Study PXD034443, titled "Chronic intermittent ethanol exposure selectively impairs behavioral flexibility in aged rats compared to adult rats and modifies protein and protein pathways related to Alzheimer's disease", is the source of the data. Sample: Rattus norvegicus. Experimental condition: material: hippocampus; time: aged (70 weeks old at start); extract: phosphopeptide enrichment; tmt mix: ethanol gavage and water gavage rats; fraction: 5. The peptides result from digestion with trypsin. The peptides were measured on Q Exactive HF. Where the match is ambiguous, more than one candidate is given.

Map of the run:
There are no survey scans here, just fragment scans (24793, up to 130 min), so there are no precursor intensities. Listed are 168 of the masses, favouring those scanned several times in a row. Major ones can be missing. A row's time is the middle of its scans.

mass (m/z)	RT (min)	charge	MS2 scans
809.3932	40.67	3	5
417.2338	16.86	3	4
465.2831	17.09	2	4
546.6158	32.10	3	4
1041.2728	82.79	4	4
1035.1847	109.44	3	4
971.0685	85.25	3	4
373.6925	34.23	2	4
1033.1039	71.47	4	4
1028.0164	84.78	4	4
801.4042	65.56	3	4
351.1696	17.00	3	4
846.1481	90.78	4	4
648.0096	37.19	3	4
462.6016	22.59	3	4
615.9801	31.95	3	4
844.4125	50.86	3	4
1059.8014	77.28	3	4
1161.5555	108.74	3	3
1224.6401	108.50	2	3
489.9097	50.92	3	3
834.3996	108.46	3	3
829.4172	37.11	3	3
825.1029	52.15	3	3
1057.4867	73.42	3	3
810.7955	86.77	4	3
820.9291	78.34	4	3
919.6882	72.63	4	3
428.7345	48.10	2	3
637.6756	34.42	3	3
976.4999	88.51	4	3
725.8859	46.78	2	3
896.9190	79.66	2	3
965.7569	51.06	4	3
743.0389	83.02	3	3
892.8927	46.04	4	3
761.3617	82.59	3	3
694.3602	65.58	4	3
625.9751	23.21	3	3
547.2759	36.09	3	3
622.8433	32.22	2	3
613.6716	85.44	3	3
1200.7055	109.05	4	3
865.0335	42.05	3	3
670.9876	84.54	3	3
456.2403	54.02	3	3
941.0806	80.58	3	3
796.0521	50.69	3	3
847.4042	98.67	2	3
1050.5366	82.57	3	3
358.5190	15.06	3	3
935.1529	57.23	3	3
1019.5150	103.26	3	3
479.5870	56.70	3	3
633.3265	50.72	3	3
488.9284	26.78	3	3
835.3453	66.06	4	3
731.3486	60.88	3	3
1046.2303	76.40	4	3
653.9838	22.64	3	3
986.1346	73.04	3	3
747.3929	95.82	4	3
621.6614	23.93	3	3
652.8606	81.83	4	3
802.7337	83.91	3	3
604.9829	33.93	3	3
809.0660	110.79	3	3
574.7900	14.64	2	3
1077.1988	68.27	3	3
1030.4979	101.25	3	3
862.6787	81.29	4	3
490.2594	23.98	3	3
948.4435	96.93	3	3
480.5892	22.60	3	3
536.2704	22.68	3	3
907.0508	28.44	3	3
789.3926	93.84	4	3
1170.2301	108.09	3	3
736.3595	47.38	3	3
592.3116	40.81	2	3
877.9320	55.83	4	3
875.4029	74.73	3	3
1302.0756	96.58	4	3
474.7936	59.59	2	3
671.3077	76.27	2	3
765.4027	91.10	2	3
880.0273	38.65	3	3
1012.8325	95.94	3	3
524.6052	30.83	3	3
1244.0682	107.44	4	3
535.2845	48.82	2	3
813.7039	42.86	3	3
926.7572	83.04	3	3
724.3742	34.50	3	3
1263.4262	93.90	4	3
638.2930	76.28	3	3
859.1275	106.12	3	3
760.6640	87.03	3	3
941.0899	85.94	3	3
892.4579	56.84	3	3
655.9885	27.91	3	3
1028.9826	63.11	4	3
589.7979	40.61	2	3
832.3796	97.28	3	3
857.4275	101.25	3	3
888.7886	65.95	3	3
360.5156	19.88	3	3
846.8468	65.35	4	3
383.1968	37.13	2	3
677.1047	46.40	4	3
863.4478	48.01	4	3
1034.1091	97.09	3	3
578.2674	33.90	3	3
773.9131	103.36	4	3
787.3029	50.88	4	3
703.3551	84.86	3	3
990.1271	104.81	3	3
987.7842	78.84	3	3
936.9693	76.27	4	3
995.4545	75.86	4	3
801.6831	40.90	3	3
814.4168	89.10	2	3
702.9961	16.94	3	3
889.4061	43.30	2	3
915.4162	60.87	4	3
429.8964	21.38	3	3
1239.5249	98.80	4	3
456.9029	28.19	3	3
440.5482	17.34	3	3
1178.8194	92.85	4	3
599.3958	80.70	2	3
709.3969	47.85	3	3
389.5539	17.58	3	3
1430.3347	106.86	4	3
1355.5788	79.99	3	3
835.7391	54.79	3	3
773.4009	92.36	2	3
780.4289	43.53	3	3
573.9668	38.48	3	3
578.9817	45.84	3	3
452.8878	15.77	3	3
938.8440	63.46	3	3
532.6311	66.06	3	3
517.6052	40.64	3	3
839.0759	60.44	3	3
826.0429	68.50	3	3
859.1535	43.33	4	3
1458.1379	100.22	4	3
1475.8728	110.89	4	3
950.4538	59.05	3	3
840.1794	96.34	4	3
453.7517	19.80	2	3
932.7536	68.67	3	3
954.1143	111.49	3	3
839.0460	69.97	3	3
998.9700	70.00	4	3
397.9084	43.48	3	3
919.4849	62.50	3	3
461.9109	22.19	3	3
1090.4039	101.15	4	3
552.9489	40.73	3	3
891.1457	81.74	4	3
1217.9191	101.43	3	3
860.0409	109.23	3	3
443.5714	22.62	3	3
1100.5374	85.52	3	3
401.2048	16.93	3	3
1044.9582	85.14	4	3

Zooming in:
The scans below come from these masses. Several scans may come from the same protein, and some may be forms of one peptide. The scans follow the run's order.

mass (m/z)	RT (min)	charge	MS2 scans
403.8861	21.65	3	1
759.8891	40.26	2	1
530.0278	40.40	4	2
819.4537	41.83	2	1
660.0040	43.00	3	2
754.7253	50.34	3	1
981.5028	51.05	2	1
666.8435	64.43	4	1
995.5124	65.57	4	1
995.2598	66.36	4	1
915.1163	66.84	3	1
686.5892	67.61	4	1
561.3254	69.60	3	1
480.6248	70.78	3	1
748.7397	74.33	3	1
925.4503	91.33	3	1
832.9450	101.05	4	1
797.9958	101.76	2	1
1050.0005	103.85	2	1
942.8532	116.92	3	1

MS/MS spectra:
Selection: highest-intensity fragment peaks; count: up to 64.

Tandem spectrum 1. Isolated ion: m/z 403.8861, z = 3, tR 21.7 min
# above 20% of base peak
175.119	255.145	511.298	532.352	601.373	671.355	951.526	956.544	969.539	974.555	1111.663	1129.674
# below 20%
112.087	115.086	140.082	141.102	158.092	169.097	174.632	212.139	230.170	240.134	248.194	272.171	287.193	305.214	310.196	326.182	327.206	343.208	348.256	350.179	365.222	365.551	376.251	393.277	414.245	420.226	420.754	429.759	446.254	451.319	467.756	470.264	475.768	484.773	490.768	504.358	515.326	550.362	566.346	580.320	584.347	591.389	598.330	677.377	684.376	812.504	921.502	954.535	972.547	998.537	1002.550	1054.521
Peptide call: (tmtpro)-ARS(ph)PAAPR - strong, 90%
Fragment assignments:
y5	511.298
b3-H3PO4	601.373
y2-NH3	255.145
b2	532.352
a3	671.355
y1	175.119
b3^2	350.179
y2	272.171
y4	414.245
a1	348.256
y3	343.208
y6-H3PO4	580.320
R-NH3 immonium	112.087
b1	376.251
cleaved tag	305.214
y3-NH3	326.182
y1-NH3	158.092
int PA	169.097
a2	504.358
b6-H3PO4^2	420.754
b2-NH3	515.326
int PAA	240.134
int PA-CO	141.102

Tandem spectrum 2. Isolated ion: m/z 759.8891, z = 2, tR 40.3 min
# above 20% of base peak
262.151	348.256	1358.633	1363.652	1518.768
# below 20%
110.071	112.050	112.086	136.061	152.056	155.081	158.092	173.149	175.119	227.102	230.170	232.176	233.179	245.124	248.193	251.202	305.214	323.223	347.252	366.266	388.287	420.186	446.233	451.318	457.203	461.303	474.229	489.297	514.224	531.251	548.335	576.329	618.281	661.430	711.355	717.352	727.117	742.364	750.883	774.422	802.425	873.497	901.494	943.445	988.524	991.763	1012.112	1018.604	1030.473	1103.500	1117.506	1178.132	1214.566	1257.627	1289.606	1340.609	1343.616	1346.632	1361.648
Peptide call: (tmtpro)-PSSPEVSGPDSR - very strong, 99%
Source protein: Tyrosine-protein phosphatase non-receptor type substrate 1 (Sirpa, P97710)
Fragment assignments:
precursor	1518.768
y2	262.151
b10	1257.627
cleaved tag	305.214
y9	943.445
y7	717.352
b6	901.494
b3	576.329
y1	175.119
b5	802.425
y10	1030.473
precursor-H2O^2	750.883
y11	1117.506
y4-NH3	457.203
y6	618.281
b2	489.297
y1-NH3	158.092
R-NH3 immonium	112.086
a3	548.335
y2-NH3	245.124
b7	988.524
a6	873.497
a2	461.303
y4	474.229
y5	531.251
y5-NH3	514.224

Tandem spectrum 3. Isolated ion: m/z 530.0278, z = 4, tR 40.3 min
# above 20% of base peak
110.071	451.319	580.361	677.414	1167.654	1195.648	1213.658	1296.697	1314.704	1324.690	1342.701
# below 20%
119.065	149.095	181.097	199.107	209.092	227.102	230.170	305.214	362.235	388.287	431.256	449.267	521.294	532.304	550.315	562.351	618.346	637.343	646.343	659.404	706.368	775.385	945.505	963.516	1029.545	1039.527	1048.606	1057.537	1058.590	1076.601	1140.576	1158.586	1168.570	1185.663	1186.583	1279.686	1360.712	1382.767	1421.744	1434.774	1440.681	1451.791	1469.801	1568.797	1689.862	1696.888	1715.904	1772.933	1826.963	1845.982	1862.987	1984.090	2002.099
Peptide call: (tmtpro)-GSTSS(ph)TRLHEPEK(tmtpro) - moderate, 75% / (tmtpro)-GSTSST(ph)RLHEPEK(tmtpro) - very weak, 10% / (tmtpro)-GSTS(ph)STRLHEPEK(tmtpro) - very weak, 10%
The site of the modification is ambiguous.
Source protein: Tyrosine-protein phosphatase non-receptor type substrate 1 (Sirpa, P97710)
Fragment assignments (top candidate):
y3	677.414
y1	451.319
y2	580.361
b10-H3PO4	1342.701
b9-H3PO4	1213.658
H immonium	110.071
b2	449.267
y2-H2O	562.351
int EP-CO	199.107
b7-H3PO4	963.516
b1	362.235
cleaved tag	305.214
int EP	227.102
y3-H2O	659.404
b8-H3PO4	1076.601
b3	550.315
b2-H2O	431.256
int EP-H2O	209.092
b5-H3PO4	706.368
y10-H3PO4	1469.801
b12-H3PO4	1568.797
y10-H2O^2	775.385
b4	637.343
y9-H3PO4	1382.767
b3-H2O	532.304
b10	1440.681

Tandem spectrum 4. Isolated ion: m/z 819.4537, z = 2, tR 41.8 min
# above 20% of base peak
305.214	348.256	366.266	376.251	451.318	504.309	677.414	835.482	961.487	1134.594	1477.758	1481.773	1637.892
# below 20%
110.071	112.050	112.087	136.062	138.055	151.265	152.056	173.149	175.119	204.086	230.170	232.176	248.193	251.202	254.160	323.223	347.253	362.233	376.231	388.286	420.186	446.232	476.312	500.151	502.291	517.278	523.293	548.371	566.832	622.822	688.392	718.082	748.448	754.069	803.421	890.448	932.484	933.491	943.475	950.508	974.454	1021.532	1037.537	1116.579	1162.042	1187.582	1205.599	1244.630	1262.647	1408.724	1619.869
Peptide call: (tmtpro)-AQPSDSAPEK(tmtpro) - very strong, 99%
Source protein: Myc box-dependent-interacting protein 1 (Bin1, O08839)
Fragment assignments:
a1	348.256
precursor	1637.892
y3	677.414
b2	504.309
b1	376.251
y8	1134.594
b7	961.487
y5	835.482
cleaved tag	305.214
y1	451.318
b5	803.421
y9-H2O	1244.630
y4	748.448
b6	890.448
a2	476.312
b7-H2O	943.475
a7	933.491
y7	1037.537
y6	950.508
y8-H2O	1116.579
y9-H2O^2	622.822
b9	1187.582
y9	1262.647
b4	688.392

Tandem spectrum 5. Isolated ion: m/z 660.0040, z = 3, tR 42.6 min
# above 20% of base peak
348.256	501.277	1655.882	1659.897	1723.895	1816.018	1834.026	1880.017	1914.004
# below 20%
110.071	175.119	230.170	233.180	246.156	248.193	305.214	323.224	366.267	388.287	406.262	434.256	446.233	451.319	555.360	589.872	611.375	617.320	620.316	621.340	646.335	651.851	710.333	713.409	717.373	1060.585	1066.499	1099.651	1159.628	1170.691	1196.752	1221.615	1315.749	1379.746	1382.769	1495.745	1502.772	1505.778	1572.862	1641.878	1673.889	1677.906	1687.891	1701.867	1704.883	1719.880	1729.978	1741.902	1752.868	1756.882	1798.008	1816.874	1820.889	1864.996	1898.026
Peptide call: (tmtpro)-EM(ox)EAPK(tmtpro)S(ph)PGTAR - strong, 90%
Source protein: Synaptojanin-1 (Synj1, Q62910)
Fragment assignments:
y5	501.277
y8-H3PO4	1099.651
y1	175.119
b7-H3PO4	1379.746
b3	710.333
b3-CH4SO	646.335
b4-CH4SO	717.373
cleaved tag	305.214
a1	406.262
b1	434.256
y2	246.156
y9-H3PO4	1170.691

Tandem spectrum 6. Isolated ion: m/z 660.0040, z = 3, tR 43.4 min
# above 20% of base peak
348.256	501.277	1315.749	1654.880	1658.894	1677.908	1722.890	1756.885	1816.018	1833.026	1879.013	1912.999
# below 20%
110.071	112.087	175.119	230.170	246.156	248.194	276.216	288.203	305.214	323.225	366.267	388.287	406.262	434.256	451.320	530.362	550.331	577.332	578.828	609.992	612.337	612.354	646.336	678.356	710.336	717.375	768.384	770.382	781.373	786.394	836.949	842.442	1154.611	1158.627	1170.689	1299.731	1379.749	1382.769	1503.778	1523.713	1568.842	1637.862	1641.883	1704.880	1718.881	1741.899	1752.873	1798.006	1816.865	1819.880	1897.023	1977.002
Same precursor as scan 5. Recurring here: that scan's b1, b3, y1, y2 and y5.
Peptide call: (tmtpro)-EM(ox)EAPK(tmtpro)S(ph)PGTAR - strong, 90%
Source protein: Synaptojanin-1 (Synj1, Q62910)
Fragment assignments:
y5	501.277
y1	175.119
b7-H3PO4	1379.749
cleaved tag	305.214
y9-H3PO4	1170.689
b4-CH4SO	717.375
b1	434.256
y2	246.156
y8-H3PO4^2	550.331
a1	406.262
b3-CH4SO	646.336
b4	781.373
R-NH3 immonium	112.087
y10-H3PO4	1299.731
b3	710.336

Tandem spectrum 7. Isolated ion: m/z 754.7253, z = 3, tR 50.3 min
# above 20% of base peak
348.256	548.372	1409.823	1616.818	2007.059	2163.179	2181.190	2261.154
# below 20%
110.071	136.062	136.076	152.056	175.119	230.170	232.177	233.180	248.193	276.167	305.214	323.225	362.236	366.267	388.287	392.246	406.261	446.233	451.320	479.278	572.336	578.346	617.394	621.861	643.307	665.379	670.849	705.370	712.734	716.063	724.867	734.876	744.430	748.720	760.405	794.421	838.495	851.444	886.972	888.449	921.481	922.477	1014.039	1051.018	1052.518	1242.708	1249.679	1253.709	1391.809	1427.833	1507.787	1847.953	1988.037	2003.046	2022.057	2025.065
Peptide call: (tmtpro)-SSVSEGAPSEGRVS(ph)PK(tmtpro) - very strong, 98%
Source protein: Frizzled-6 (Fzd6, A6HR66)
Fragment assignments:
b14-H3PO4	1616.818
y2	548.372
cleaved tag	305.214
b12^2	724.867
b7	922.477
y1	451.320
b1	392.246
b4	665.379
b3	578.346
y3-H3PO4	617.394
b5	794.421
y15-H3PO4^2	886.972
y9-H3PO4	1242.708
y11^2	734.876
precursor-H2O^3	748.720
y9-H3PO4^2	621.861
b6	851.444
b2	479.278
y9^2	670.849

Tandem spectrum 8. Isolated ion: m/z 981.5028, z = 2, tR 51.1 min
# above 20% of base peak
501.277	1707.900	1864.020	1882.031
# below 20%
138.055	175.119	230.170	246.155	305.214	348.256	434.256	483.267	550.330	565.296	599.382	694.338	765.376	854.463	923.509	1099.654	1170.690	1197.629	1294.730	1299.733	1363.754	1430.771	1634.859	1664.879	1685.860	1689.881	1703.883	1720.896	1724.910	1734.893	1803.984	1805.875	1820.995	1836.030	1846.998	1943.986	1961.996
Against scan 5, this peptide measures about 16.00 Da lighter. Shared peaks include that scan's b1, y1, y2 and y5. Moved by the same mass: that scan's b3 to 694.338.
Peptide call: (tmtpro)-EMEAPK(tmtpro)S(ph)PGTAR - very strong, 99%
Source protein: Synaptojanin-1 (Synj1, Q62910)
Fragment assignments:
y5	501.277
precursor	1961.996
b7-H3PO4	1363.754
b4	765.376
b3	694.338
y8-H3PO4	1099.654
y9-H3PO4	1170.690
b1	434.256
y1	175.119
y11-H3PO4	1430.771
cleaved tag	305.214
b2	565.296
y10-H3PO4	1299.733
y8-H3PO4^2	550.330
y2	246.155
y5-H2O	483.267
b6	1294.730
y8	1197.629

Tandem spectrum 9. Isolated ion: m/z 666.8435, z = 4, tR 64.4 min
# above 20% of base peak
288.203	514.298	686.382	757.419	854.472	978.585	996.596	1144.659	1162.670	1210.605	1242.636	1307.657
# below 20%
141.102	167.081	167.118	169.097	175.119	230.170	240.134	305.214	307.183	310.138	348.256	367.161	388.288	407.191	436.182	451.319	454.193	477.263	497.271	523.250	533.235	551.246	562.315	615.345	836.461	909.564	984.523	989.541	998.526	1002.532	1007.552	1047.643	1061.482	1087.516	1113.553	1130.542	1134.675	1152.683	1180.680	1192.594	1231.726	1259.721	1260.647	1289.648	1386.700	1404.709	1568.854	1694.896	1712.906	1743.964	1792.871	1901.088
Peptide call: (tmtpro)-GN(deam)K(tmtpro)S(ph)PSPPPDGSPAATPEIR - strong, 90%
Source protein: Myc box-dependent-interacting protein 1 (Bin1, O08839)
Fragment assignments:
b6-H2O	1242.636
y8	854.472
b6-H3PO4	1162.670
y13	1307.657
y7	757.419
y6	686.382
y12	1210.605
b4-H3PO4	978.585
y4	514.298
y2	288.203
y5	615.345
y14	1404.709
b7-H3PO4	1259.721
y10	998.526
int PA-CO	141.102
int PA	169.097
b3	909.564
y12-H2O	1192.594
y1	175.119
y13-H2O	1289.648
int PPPDGS	551.246
b12-H2O	1792.871
y11	1113.553
int PPPD	407.191
int PPDGS	454.193
y8-H2O	836.461
y4-NH3	497.271
b2	477.263
cleaved tag	305.214
int PAA	240.134
b12-H3PO4	1712.906
int PPDG	367.161
int PPD	310.138
b10-H3PO4	1568.854
b6	1260.647
y14-H2O	1386.700

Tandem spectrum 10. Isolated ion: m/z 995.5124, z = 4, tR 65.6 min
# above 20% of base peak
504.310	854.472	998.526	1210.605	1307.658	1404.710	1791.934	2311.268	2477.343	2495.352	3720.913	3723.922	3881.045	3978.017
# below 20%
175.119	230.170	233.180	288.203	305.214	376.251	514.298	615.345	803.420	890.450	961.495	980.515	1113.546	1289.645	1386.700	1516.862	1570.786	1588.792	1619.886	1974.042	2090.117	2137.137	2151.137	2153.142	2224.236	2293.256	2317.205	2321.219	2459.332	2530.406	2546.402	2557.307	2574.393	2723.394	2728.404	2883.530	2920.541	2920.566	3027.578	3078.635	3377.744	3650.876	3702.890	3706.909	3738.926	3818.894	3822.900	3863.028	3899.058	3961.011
Relative to scan 9, the neutral mass is about 1314.68 Da heavier. Shared peaks include that scan's y4, y5, y8, y10, y11, y12, y13 and y14. Moved by the same mass: that scan's b2 to 1791.934 (b12 here), b3 to 2224.236 (b13 here).
Peptide call: (tmtpro)-AQPSDSAPEK(tmtpro)GN(deam)K(tmtpro)S(ph)PSPPPDGSPAATPEIR - strong, 90%
Source protein: Myc box-dependent-interacting protein 1 (Bin1, O08839)
Fragment assignments:
b16-H3PO4	2477.343
y14	1404.710
y10	998.526
y13	1307.658
b2	504.310
y8	854.472
y12	1210.605
b12	1791.934
b7	961.495
b5	803.420
b14-H3PO4	2293.256
b17-H3PO4	2574.393
y2	288.203
b29-H3PO4	3706.909
y14-H2O	1386.700
b1	376.251
y18-H3PO4	2090.117
y23-H3PO4	2920.566
y16-H2O	1570.786
b13	2224.236
y4	514.298
b10	1619.886
y28-H3PO4	3377.744
y13-H2O	1289.645
y1	175.119
cleaved tag	305.214
b20-H3PO4	2883.530
y10-H2O	980.515
y25-H3PO4	3078.635
y16	1588.792
b16-H2O	2557.307
y5	615.345
b22-H3PO4	3027.578
y11	1113.546
b6	890.450

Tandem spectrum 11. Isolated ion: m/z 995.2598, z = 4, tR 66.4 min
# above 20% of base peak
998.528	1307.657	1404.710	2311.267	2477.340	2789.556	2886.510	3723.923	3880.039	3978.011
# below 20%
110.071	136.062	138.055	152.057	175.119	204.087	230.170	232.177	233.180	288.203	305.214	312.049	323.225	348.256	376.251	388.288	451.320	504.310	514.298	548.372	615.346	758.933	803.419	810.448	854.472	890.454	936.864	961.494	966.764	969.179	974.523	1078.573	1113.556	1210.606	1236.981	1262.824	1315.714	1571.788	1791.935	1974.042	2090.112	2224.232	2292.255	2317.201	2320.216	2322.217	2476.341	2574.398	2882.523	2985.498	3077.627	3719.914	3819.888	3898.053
Against scan 10, the neutral mass is about 1.01 Da lighter. Recurring here: scan 10's y4, y5, y8, y10, y11, y12, y13 and y14.
Peptide call: (tmtpro)-AQPSDSAPEK(tmtpro)GNK(tmtpro)S(ph)PSPPPDGSPAATPEIR - weak, 55% / (tmtpro)-AQPSDSAPEK(tmtpro)GNK(tmtpro)SPS(ph)PPPDGSPAATPEIR - very weak, 35%
The site of the modification is ambiguous.
Source protein: Myc box-dependent-interacting protein 1 (Bin1, O08839)
Fragment assignments (top candidate):
y14	1404.710
y13	1307.657
y10	998.528
b2	504.310
y12	1210.606
b16-H3PO4	2476.341
b5	803.419
a1	348.256
y8	854.472
b7	961.494
b1	376.251
y2	288.203
y18-H3PO4	2090.112
cleaved tag	305.214
b20-H3PO4	2882.523
y1	175.119
y25-H3PO4	3077.627
y11	1113.556
y4	514.298
b10^2	810.448
y5	615.346
b6	890.454

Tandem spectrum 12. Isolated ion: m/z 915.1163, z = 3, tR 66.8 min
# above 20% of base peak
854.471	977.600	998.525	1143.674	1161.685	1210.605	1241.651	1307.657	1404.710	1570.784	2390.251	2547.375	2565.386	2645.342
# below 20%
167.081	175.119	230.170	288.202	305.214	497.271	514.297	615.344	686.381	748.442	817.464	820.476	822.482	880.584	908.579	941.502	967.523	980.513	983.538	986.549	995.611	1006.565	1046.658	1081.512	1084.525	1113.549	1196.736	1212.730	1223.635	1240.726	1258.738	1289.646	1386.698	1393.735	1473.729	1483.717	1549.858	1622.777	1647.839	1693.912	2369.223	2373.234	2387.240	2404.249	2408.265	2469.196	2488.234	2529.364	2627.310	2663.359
Compared with scan 9, this peptide measures about 78.98 Da heavier. Shared peaks include scan 9's y5, y6, y8, y10, y11, y12, y13 and y14.
Peptide call: (tmtpro)-GNK(tmtpro)S(ph)PS(ph)PPPDGSPAATPEIR - very strong, 99%
Source protein: Myc box-dependent-interacting protein 1 (Bin1, O08839)
Fragment assignments:
y14	1404.710
y10	998.525
b4-H3PO4	977.600
y13	1307.657
b6-H3PO4	1241.651
y12	1210.605
y8	854.471
y16-H3PO4	1570.784
y2	288.202
y14-H2O	1386.698
b3	908.579
y4	514.297
y11	1113.549
y1	175.119
y13-H2O	1289.646
y9	941.502
a3	880.584
cleaved tag	305.214
y4-NH3	497.271
y5	615.344
y6	686.381
y15-H3PO4	1473.729
b10-H3PO4	1647.839
y10-H2O	980.513

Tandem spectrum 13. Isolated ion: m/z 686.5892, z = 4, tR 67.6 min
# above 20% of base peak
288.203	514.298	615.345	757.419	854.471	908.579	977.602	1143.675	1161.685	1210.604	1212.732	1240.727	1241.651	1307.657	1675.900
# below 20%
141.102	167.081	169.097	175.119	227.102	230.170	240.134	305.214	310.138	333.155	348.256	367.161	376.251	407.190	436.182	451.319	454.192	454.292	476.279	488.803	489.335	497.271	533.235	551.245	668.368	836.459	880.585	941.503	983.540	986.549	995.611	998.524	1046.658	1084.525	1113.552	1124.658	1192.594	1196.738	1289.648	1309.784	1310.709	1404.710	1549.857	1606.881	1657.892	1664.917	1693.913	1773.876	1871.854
The same neutral mass as scan 12, at another charge. The peaks in common include that scan's y5, y8, y9, y10, y11, y12, y13 and y14.
Peptide call: (tmtpro)-GNK(tmtpro)S(ph)PS(ph)PPPDGSPAATPEIR - very strong, 99%
Source protein: Myc box-dependent-interacting protein 1 (Bin1, O08839)
Fragment assignments:
y8	854.471
b6-H3PO4	1241.651
y7	757.419
b4-H3PO4	977.602
y13	1307.657
y4	514.298
y12	1210.604
b3	908.579
y2	288.203
y5	615.345
y10	998.524
int PA-CO	141.102
int PA	169.097
y14	1404.710
y1	175.119
y8-H2O	836.459
y4-NH3	497.271
y13-H2O	1289.648
int PPDGS	454.192
y11	1113.552
y12-H2O	1192.594
int PAA	240.134
int PPPD	407.190
int PPPDGS	551.245
a3	880.585
int PPDG	367.161
int PPD	310.138
cleaved tag	305.214
int PE	227.102
y9	941.503
b12-H2O	1871.854
b2	476.279
y6-H2O	668.368

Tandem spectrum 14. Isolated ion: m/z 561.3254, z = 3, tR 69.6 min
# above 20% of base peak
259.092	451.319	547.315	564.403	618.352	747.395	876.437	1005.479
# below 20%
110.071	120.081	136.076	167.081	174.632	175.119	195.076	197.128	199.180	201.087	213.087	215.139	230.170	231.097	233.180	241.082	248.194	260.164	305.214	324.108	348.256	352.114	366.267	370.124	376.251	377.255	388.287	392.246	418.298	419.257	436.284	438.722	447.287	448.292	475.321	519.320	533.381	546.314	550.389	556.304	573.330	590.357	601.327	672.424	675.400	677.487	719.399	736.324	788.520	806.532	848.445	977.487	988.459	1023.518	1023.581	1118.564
Peptide call: (tmtpro)-NQAEEELIK(tmtpro) - very strong, 99%
Source protein: Myc box-dependent-interacting protein 1 (Bin1, O08839)
Fragment assignments:
y1	451.319
y2	564.403
b3	618.352
b2	547.315
b4	747.395
b6	1005.479
b5	876.437
int EE	259.092
b1	419.257
y3	677.487
int EE-H2O	241.082
cleaved tag	305.214
a6	977.487
b7	1118.564
int EE-CO	231.097
a4	719.399
a3	590.357
int AE	201.087
y4	806.532
b3-NH3	601.327
a5	848.445
a2	519.320
b6-NH3	988.459
y4-H2O	788.520

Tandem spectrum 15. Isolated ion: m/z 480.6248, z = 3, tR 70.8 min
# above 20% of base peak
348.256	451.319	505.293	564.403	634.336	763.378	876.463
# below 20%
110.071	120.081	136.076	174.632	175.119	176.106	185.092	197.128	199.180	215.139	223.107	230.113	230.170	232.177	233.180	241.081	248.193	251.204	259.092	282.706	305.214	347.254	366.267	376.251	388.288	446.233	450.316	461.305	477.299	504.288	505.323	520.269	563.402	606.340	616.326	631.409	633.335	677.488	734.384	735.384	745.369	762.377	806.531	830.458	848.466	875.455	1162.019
Against scan 14, this peptide measures about 242.10 Da lighter. Recurring here: scan 14's y1, y2, y3 and y4. Moved by the same mass: scan 14's b3 to 376.251 (b1 here), b4 to 505.293 (b2 here), b5 to 634.336 (b3 here), b6 to 763.378 (b4 here), b7 to 876.463 (b5 here).
Peptide call: (tmtpro)-AEEELIK(tmtpro) - very strong, 99%
Source protein: Myc box-dependent-interacting protein 1 (Bin1, O08839)
Fragment assignments:
b4	763.378
y1	451.319
b3	634.336
y2	564.403
a1	348.256
b2	505.293
b5	876.463
a4	735.384
b1	376.251
cleaved tag	305.214
a3	606.340
a5	848.466
int EE-H2O	241.081
y3	677.488
y2^2	282.706
a2	477.299
int EE	259.092
b4-H2O	745.369
y4	806.531
b3-H2O	616.326

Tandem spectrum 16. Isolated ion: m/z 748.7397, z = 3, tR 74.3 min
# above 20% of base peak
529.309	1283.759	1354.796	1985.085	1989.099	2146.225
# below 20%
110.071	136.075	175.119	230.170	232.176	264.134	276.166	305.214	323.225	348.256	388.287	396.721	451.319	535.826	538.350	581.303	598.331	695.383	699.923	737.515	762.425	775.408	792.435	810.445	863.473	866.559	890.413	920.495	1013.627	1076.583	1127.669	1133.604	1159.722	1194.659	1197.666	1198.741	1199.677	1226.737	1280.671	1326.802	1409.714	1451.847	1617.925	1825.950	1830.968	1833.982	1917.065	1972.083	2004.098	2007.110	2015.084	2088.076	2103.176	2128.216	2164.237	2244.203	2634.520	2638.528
Peptide call: (tmtpro)-K(tmtpro)EFGGVGAPPS(ph)PGVTR - very strong, 99%
Source protein: Synaptojanin-1 (Synj1, Q62910)
Fragment assignments:
b8	1354.796
y5	529.309
b7	1283.759
y8-H3PO4	792.435
y10-H3PO4	920.495
a8	1326.802
y1	175.119
b6	1226.737
y7-H3PO4	695.383
a6	1198.741
y13-H3PO4	1133.604
b5	1127.669
cleaved tag	305.214
y15-H3PO4	1409.714
b2	866.559
y14-H3PO4	1280.671
precursor	2244.203
y6-H3PO4	598.331
b1	737.515
b3	1013.627
y12-H3PO4	1076.583
b11-H3PO4	1617.925
y9-H3PO4	863.473
b9	1451.847
b4^2	535.826
y2	276.166
y8	890.413
y8-H3PO4^2	396.721

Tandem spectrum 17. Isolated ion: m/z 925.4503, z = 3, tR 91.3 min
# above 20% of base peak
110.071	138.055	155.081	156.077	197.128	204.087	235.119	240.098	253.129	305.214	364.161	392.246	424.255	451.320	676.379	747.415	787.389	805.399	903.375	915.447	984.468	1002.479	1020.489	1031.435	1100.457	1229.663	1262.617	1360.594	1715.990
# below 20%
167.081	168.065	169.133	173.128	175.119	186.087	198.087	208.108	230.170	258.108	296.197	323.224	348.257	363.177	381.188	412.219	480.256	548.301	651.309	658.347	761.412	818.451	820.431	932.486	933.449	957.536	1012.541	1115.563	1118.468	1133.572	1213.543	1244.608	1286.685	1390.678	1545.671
Peptide call: (tmtpro)-SSS(ph)QEQSLEQGPSLNAAPVVQPH - weak, 60% / (tmtpro)-SS(ph)SQEQSLEQGPSLNAAPVVQPH - weak, 40%
The site of the modification is ambiguous.
Source protein: ARFGEF family member 3 (Arfgef3, A0A8I5ZMK5)
Fragment assignments (top candidate):
y2	253.129
y6	676.379
b7-H2O	1100.457
y1	156.077
b5	903.375
H immonium	110.071
b5-H3PO4	805.399
int PVVQ	424.255
b7-H3PO4	1020.489
y2-H2O	235.119
y3-NH3	364.161
y7	747.415
b6	1031.435
b9-H3PO4	1262.617
b9	1360.594
y12	1229.663
b1	392.246
int QE-H2O	240.098
int PV	197.128
cleaved tag	305.214
int GP	155.081
b11	1545.671
b7	1118.468
y13	1286.685
y3-H2O	363.177
int PV-CO	169.133
int PVV	296.197
y8	818.451
y3	381.188
int PSLN	412.219
y9	932.486
b10-H3PO4	1390.678
b8-H2O	1213.543
y16-NH3^2	820.431
b3-H3PO4	548.301
b8-H3PO4	1133.572
y4	480.256
int QG	186.087
int QE	258.108

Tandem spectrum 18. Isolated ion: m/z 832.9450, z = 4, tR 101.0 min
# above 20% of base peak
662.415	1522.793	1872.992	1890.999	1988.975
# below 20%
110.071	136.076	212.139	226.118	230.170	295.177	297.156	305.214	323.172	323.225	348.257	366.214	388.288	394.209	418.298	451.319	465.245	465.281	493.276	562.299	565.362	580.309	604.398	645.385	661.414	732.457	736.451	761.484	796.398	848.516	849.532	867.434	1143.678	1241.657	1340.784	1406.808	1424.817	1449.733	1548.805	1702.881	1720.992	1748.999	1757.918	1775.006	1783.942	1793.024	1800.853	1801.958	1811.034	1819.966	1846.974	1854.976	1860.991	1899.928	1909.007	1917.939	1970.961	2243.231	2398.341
Peptide call: (tmtpro)-LSVGAVS(ph)SRPTT(ph)PTVAPPQAVSVPNK(tmtpro) - weak, 45% / (tmtpro)-LSVGAVSS(ph)RPTT(ph)PTVAPPQAVSVPNK(tmtpro) - very weak, 25% / (tmtpro)-LSVGAVS(ph)SRPT(ph)TPTVAPPQAVSVPNK(tmtpro) - very weak, 15% / (tmtpro)-LSVGAVSS(ph)RPT(ph)TPTVAPPQAVSVPNK(tmtpro) - very weak, 10%
The site of the modification is ambiguous.
Source protein: Transcription initiation factor TFIID subunit 9B (Taf9b, Q62880)
Fragment assignments (top candidate):
y3	662.415
b16	1988.975
b16-H3PO4	1890.999
b12-H3PO4	1522.793
y15-NH3	1872.992
int APPQ	394.209
y1	451.319
int PPQ	323.172
b15-H2O	1899.928
y2	565.362
b14-H2O	1800.853
int PPQAV	493.276
b15-H3PO4	1819.966
b15	1917.939
b16-H2O	1970.961
b4	661.414
y5	848.516
b9	1241.657
y10	1340.784
cleaved tag	305.214
y3-NH3	645.385
int PQA	297.156
y4	761.484
int PQ	226.118
b9-H3PO4	1143.678
b1	418.298
int PPQAVS	580.309
b5	732.457
b3	604.398

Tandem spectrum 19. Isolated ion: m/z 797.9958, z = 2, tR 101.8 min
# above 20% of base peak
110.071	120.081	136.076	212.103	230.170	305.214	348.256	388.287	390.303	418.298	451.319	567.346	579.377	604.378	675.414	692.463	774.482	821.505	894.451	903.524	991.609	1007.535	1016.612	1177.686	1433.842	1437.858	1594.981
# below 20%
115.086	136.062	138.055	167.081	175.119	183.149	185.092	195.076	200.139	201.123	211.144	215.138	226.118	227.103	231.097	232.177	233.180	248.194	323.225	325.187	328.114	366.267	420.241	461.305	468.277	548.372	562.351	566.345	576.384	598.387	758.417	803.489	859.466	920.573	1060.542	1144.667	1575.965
Peptide call: (tmtpro)-LWAVELQK(tmtpro) - very strong, 99%
Source protein: Synaptojanin-1 (Synj1, Q62910)
Fragment assignments:
precursor	1594.981
y1	451.319
b1	418.298
cleaved tag	305.214
b5	903.524
b3	675.414
y4	821.505
b4	774.482
y7	1177.686
b2	604.378
y2	579.377
a1	390.303
y3	692.463
b6	1016.612
y6	991.609
b7	1144.667
y5	920.573
a2	576.384
y2-NH3	562.351
y4-H2O	803.489

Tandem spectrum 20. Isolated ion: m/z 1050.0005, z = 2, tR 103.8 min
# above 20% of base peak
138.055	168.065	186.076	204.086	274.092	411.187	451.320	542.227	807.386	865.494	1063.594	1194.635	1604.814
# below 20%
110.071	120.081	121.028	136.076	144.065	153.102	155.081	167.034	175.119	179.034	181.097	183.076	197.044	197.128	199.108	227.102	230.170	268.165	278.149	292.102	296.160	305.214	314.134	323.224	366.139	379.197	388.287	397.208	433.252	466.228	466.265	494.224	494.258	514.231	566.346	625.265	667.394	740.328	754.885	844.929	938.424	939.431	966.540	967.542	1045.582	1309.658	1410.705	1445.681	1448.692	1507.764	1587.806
Peptide call: (ac)-S(ph)ALTPPTDMPTPTTDK(tmtpro) - strong, 95%
Source protein: Protein RUFY3 (Rufy3, Q5FVJ0)
Fragment assignments:
y7	1063.594
y12	1604.814
y5	865.494
int PPTD	411.187
y1	451.320
b8-H3PO4	807.386
y8	1194.635
int PPTDM	542.227
b5-H3PO4	494.258
y3	667.394
a3	366.139
y11	1507.764
cleaved tag	305.214
y2	566.346
b4-H3PO4	397.208
y7-H2O	1045.582
int TP-H2O	181.097
int PTD	314.134
b2-H3PO4	183.076
int TP	199.108
y6 M+1	967.542
b3-H3PO4	296.160
b9-H3PO4 M+1	939.431
y6	966.540
b9-H3PO4	938.424
y10	1410.705
y13-NH3^2	844.929
y9	1309.658

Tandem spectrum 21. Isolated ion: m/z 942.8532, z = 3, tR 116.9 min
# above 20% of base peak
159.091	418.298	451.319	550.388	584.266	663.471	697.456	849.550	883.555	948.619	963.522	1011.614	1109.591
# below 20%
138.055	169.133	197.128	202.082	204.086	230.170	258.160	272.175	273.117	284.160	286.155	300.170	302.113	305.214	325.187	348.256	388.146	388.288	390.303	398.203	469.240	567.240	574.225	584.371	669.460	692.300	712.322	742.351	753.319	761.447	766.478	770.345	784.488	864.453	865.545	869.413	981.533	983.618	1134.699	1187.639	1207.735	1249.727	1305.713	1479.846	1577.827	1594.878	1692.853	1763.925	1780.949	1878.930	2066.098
Peptide call: (tmtpro)-LPS(ph)LSVQPVSNADWVWLVK(tmtpro) - very strong, 99%
Source protein: ARFGEF family member 3 (Arfgef3, A0A8I5ZMK5)
Fragment assignments:
y4	849.550
y2	550.388
b1	418.298
y1	451.319
b7-H3PO4	1011.614
b7	1109.591
y3	663.471
int PVSNAD	584.266
W immonium	159.091
b4-H3PO4	697.456
b6-H3PO4	883.555
b6-H2O	963.522
y5	948.619
b5-H3PO4	784.488
int PV-CO	169.133
b5-H2O	864.453
b9-H3PO4	1207.735
int PVSNA	469.240
b9	1305.713
a1	390.303
b12	1577.827
int SNAD	388.146
cleaved tag	305.214
b12-H3PO4	1479.846
b6	981.533
b3-H3PO4	584.371
int PVS	284.160
int PV	197.128
int WV	286.155
b14-H3PO4	1780.949
int WL-CO	272.175
int PS(ph)LSVQ	692.300
y6	1134.699
int SNA	273.117
b14	1878.930
int WV-CO	258.160
y7	1249.727
int SN	202.082
int DW	302.113
b13-H3PO4	1594.878
int VQP	325.187
int WL	300.170
b16-H3PO4	2066.098
b13	1692.853
int PVSN	398.203

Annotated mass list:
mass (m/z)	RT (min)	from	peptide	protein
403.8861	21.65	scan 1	(tmtpro)-ARS(ph)PAAPR	-
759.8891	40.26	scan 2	(tmtpro)-PSSPEVSGPDSR	Sirpa
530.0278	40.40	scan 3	(tmtpro)-GSTSS(ph)TRLHEPEK(tmtpro) (site uncertain)	Sirpa
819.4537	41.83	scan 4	(tmtpro)-AQPSDSAPEK(tmtpro)	Bin1
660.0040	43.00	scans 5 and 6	(tmtpro)-EM(ox)EAPK(tmtpro)S(ph)PGTAR	Synj1
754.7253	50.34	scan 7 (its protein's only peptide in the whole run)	(tmtpro)-SSVSEGAPSEGRVS(ph)PK(tmtpro)	Fzd6 (rests on one peptide)
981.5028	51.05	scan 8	(tmtpro)-EMEAPK(tmtpro)S(ph)PGTAR	Synj1
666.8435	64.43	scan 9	(tmtpro)-GN(deam)K(tmtpro)S(ph)PSPPPDGSPAATPEIR	Bin1
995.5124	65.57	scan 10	(tmtpro)-AQPSDSAPEK(tmtpro)GN(deam)K(tmtpro)S(ph)PSPPPDGSPAATPEIR	Bin1
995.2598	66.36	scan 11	(tmtpro)-AQPSDSAPEK(tmtpro)GNK(tmtpro)S(ph)PSPPPDGSPAATPEIR (site uncertain)	Bin1
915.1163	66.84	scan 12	(tmtpro)-GNK(tmtpro)S(ph)PS(ph)PPPDGSPAATPEIR	Bin1
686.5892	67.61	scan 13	(tmtpro)-GNK(tmtpro)S(ph)PS(ph)PPPDGSPAATPEIR	Bin1
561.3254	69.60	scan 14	(tmtpro)-NQAEEELIK(tmtpro)	Bin1
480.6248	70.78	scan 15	(tmtpro)-AEEELIK(tmtpro)	Bin1
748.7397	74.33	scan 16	(tmtpro)-K(tmtpro)EFGGVGAPPS(ph)PGVTR	Synj1
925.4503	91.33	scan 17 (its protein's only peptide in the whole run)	(tmtpro)-SSS(ph)QEQSLEQGPSLNAAPVVQPH (site uncertain)	Arfgef3 (rests on one peptide)
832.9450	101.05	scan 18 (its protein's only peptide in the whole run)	(tmtpro)-LSVGAVS(ph)SRPTT(ph)PTVAPPQAVSVPNK(tmtpro) (site uncertain)	Taf9b (rests on one peptide)
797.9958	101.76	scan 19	(tmtpro)-LWAVELQK(tmtpro)	Synj1
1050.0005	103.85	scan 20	(ac)-S(ph)ALTPPTDMPTPTTDK(tmtpro)	Rufy3
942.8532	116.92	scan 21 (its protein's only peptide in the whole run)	(tmtpro)-LPS(ph)LSVQPVSNADWVWLVK(tmtpro)	Arfgef3 (rests on one peptide)

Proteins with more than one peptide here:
- Scans 2 and 3: 2 peptides of Tyrosine-protein phosphatase non-receptor type substrate 1 (Sirpa, P97710). These scans cover residues 150-161 and 405-417 of its 509 residues.
- Scans 4, 9, 10, 11, 12, 13, 14 and 15: 5 peptides of Myc box-dependent-interacting protein 1 (Bin1, O08839). These scans cover residues 203-211 and 283-312 of its 588 residues.
- Scans 5, 6, 8, 16 and 19: 3 peptides of Synaptojanin-1 (Synj1, Q62910). These scans cover residues 610-617, 1137-1152 and 1154-1165 of its 1574 residues.
- Scans 17 and 21: 2 peptides of ARFGEF family member 3 (Arfgef3, A0A8I5ZMK5). These scans cover residues 1057-1079 and 1880-1898 of its 2171 residues.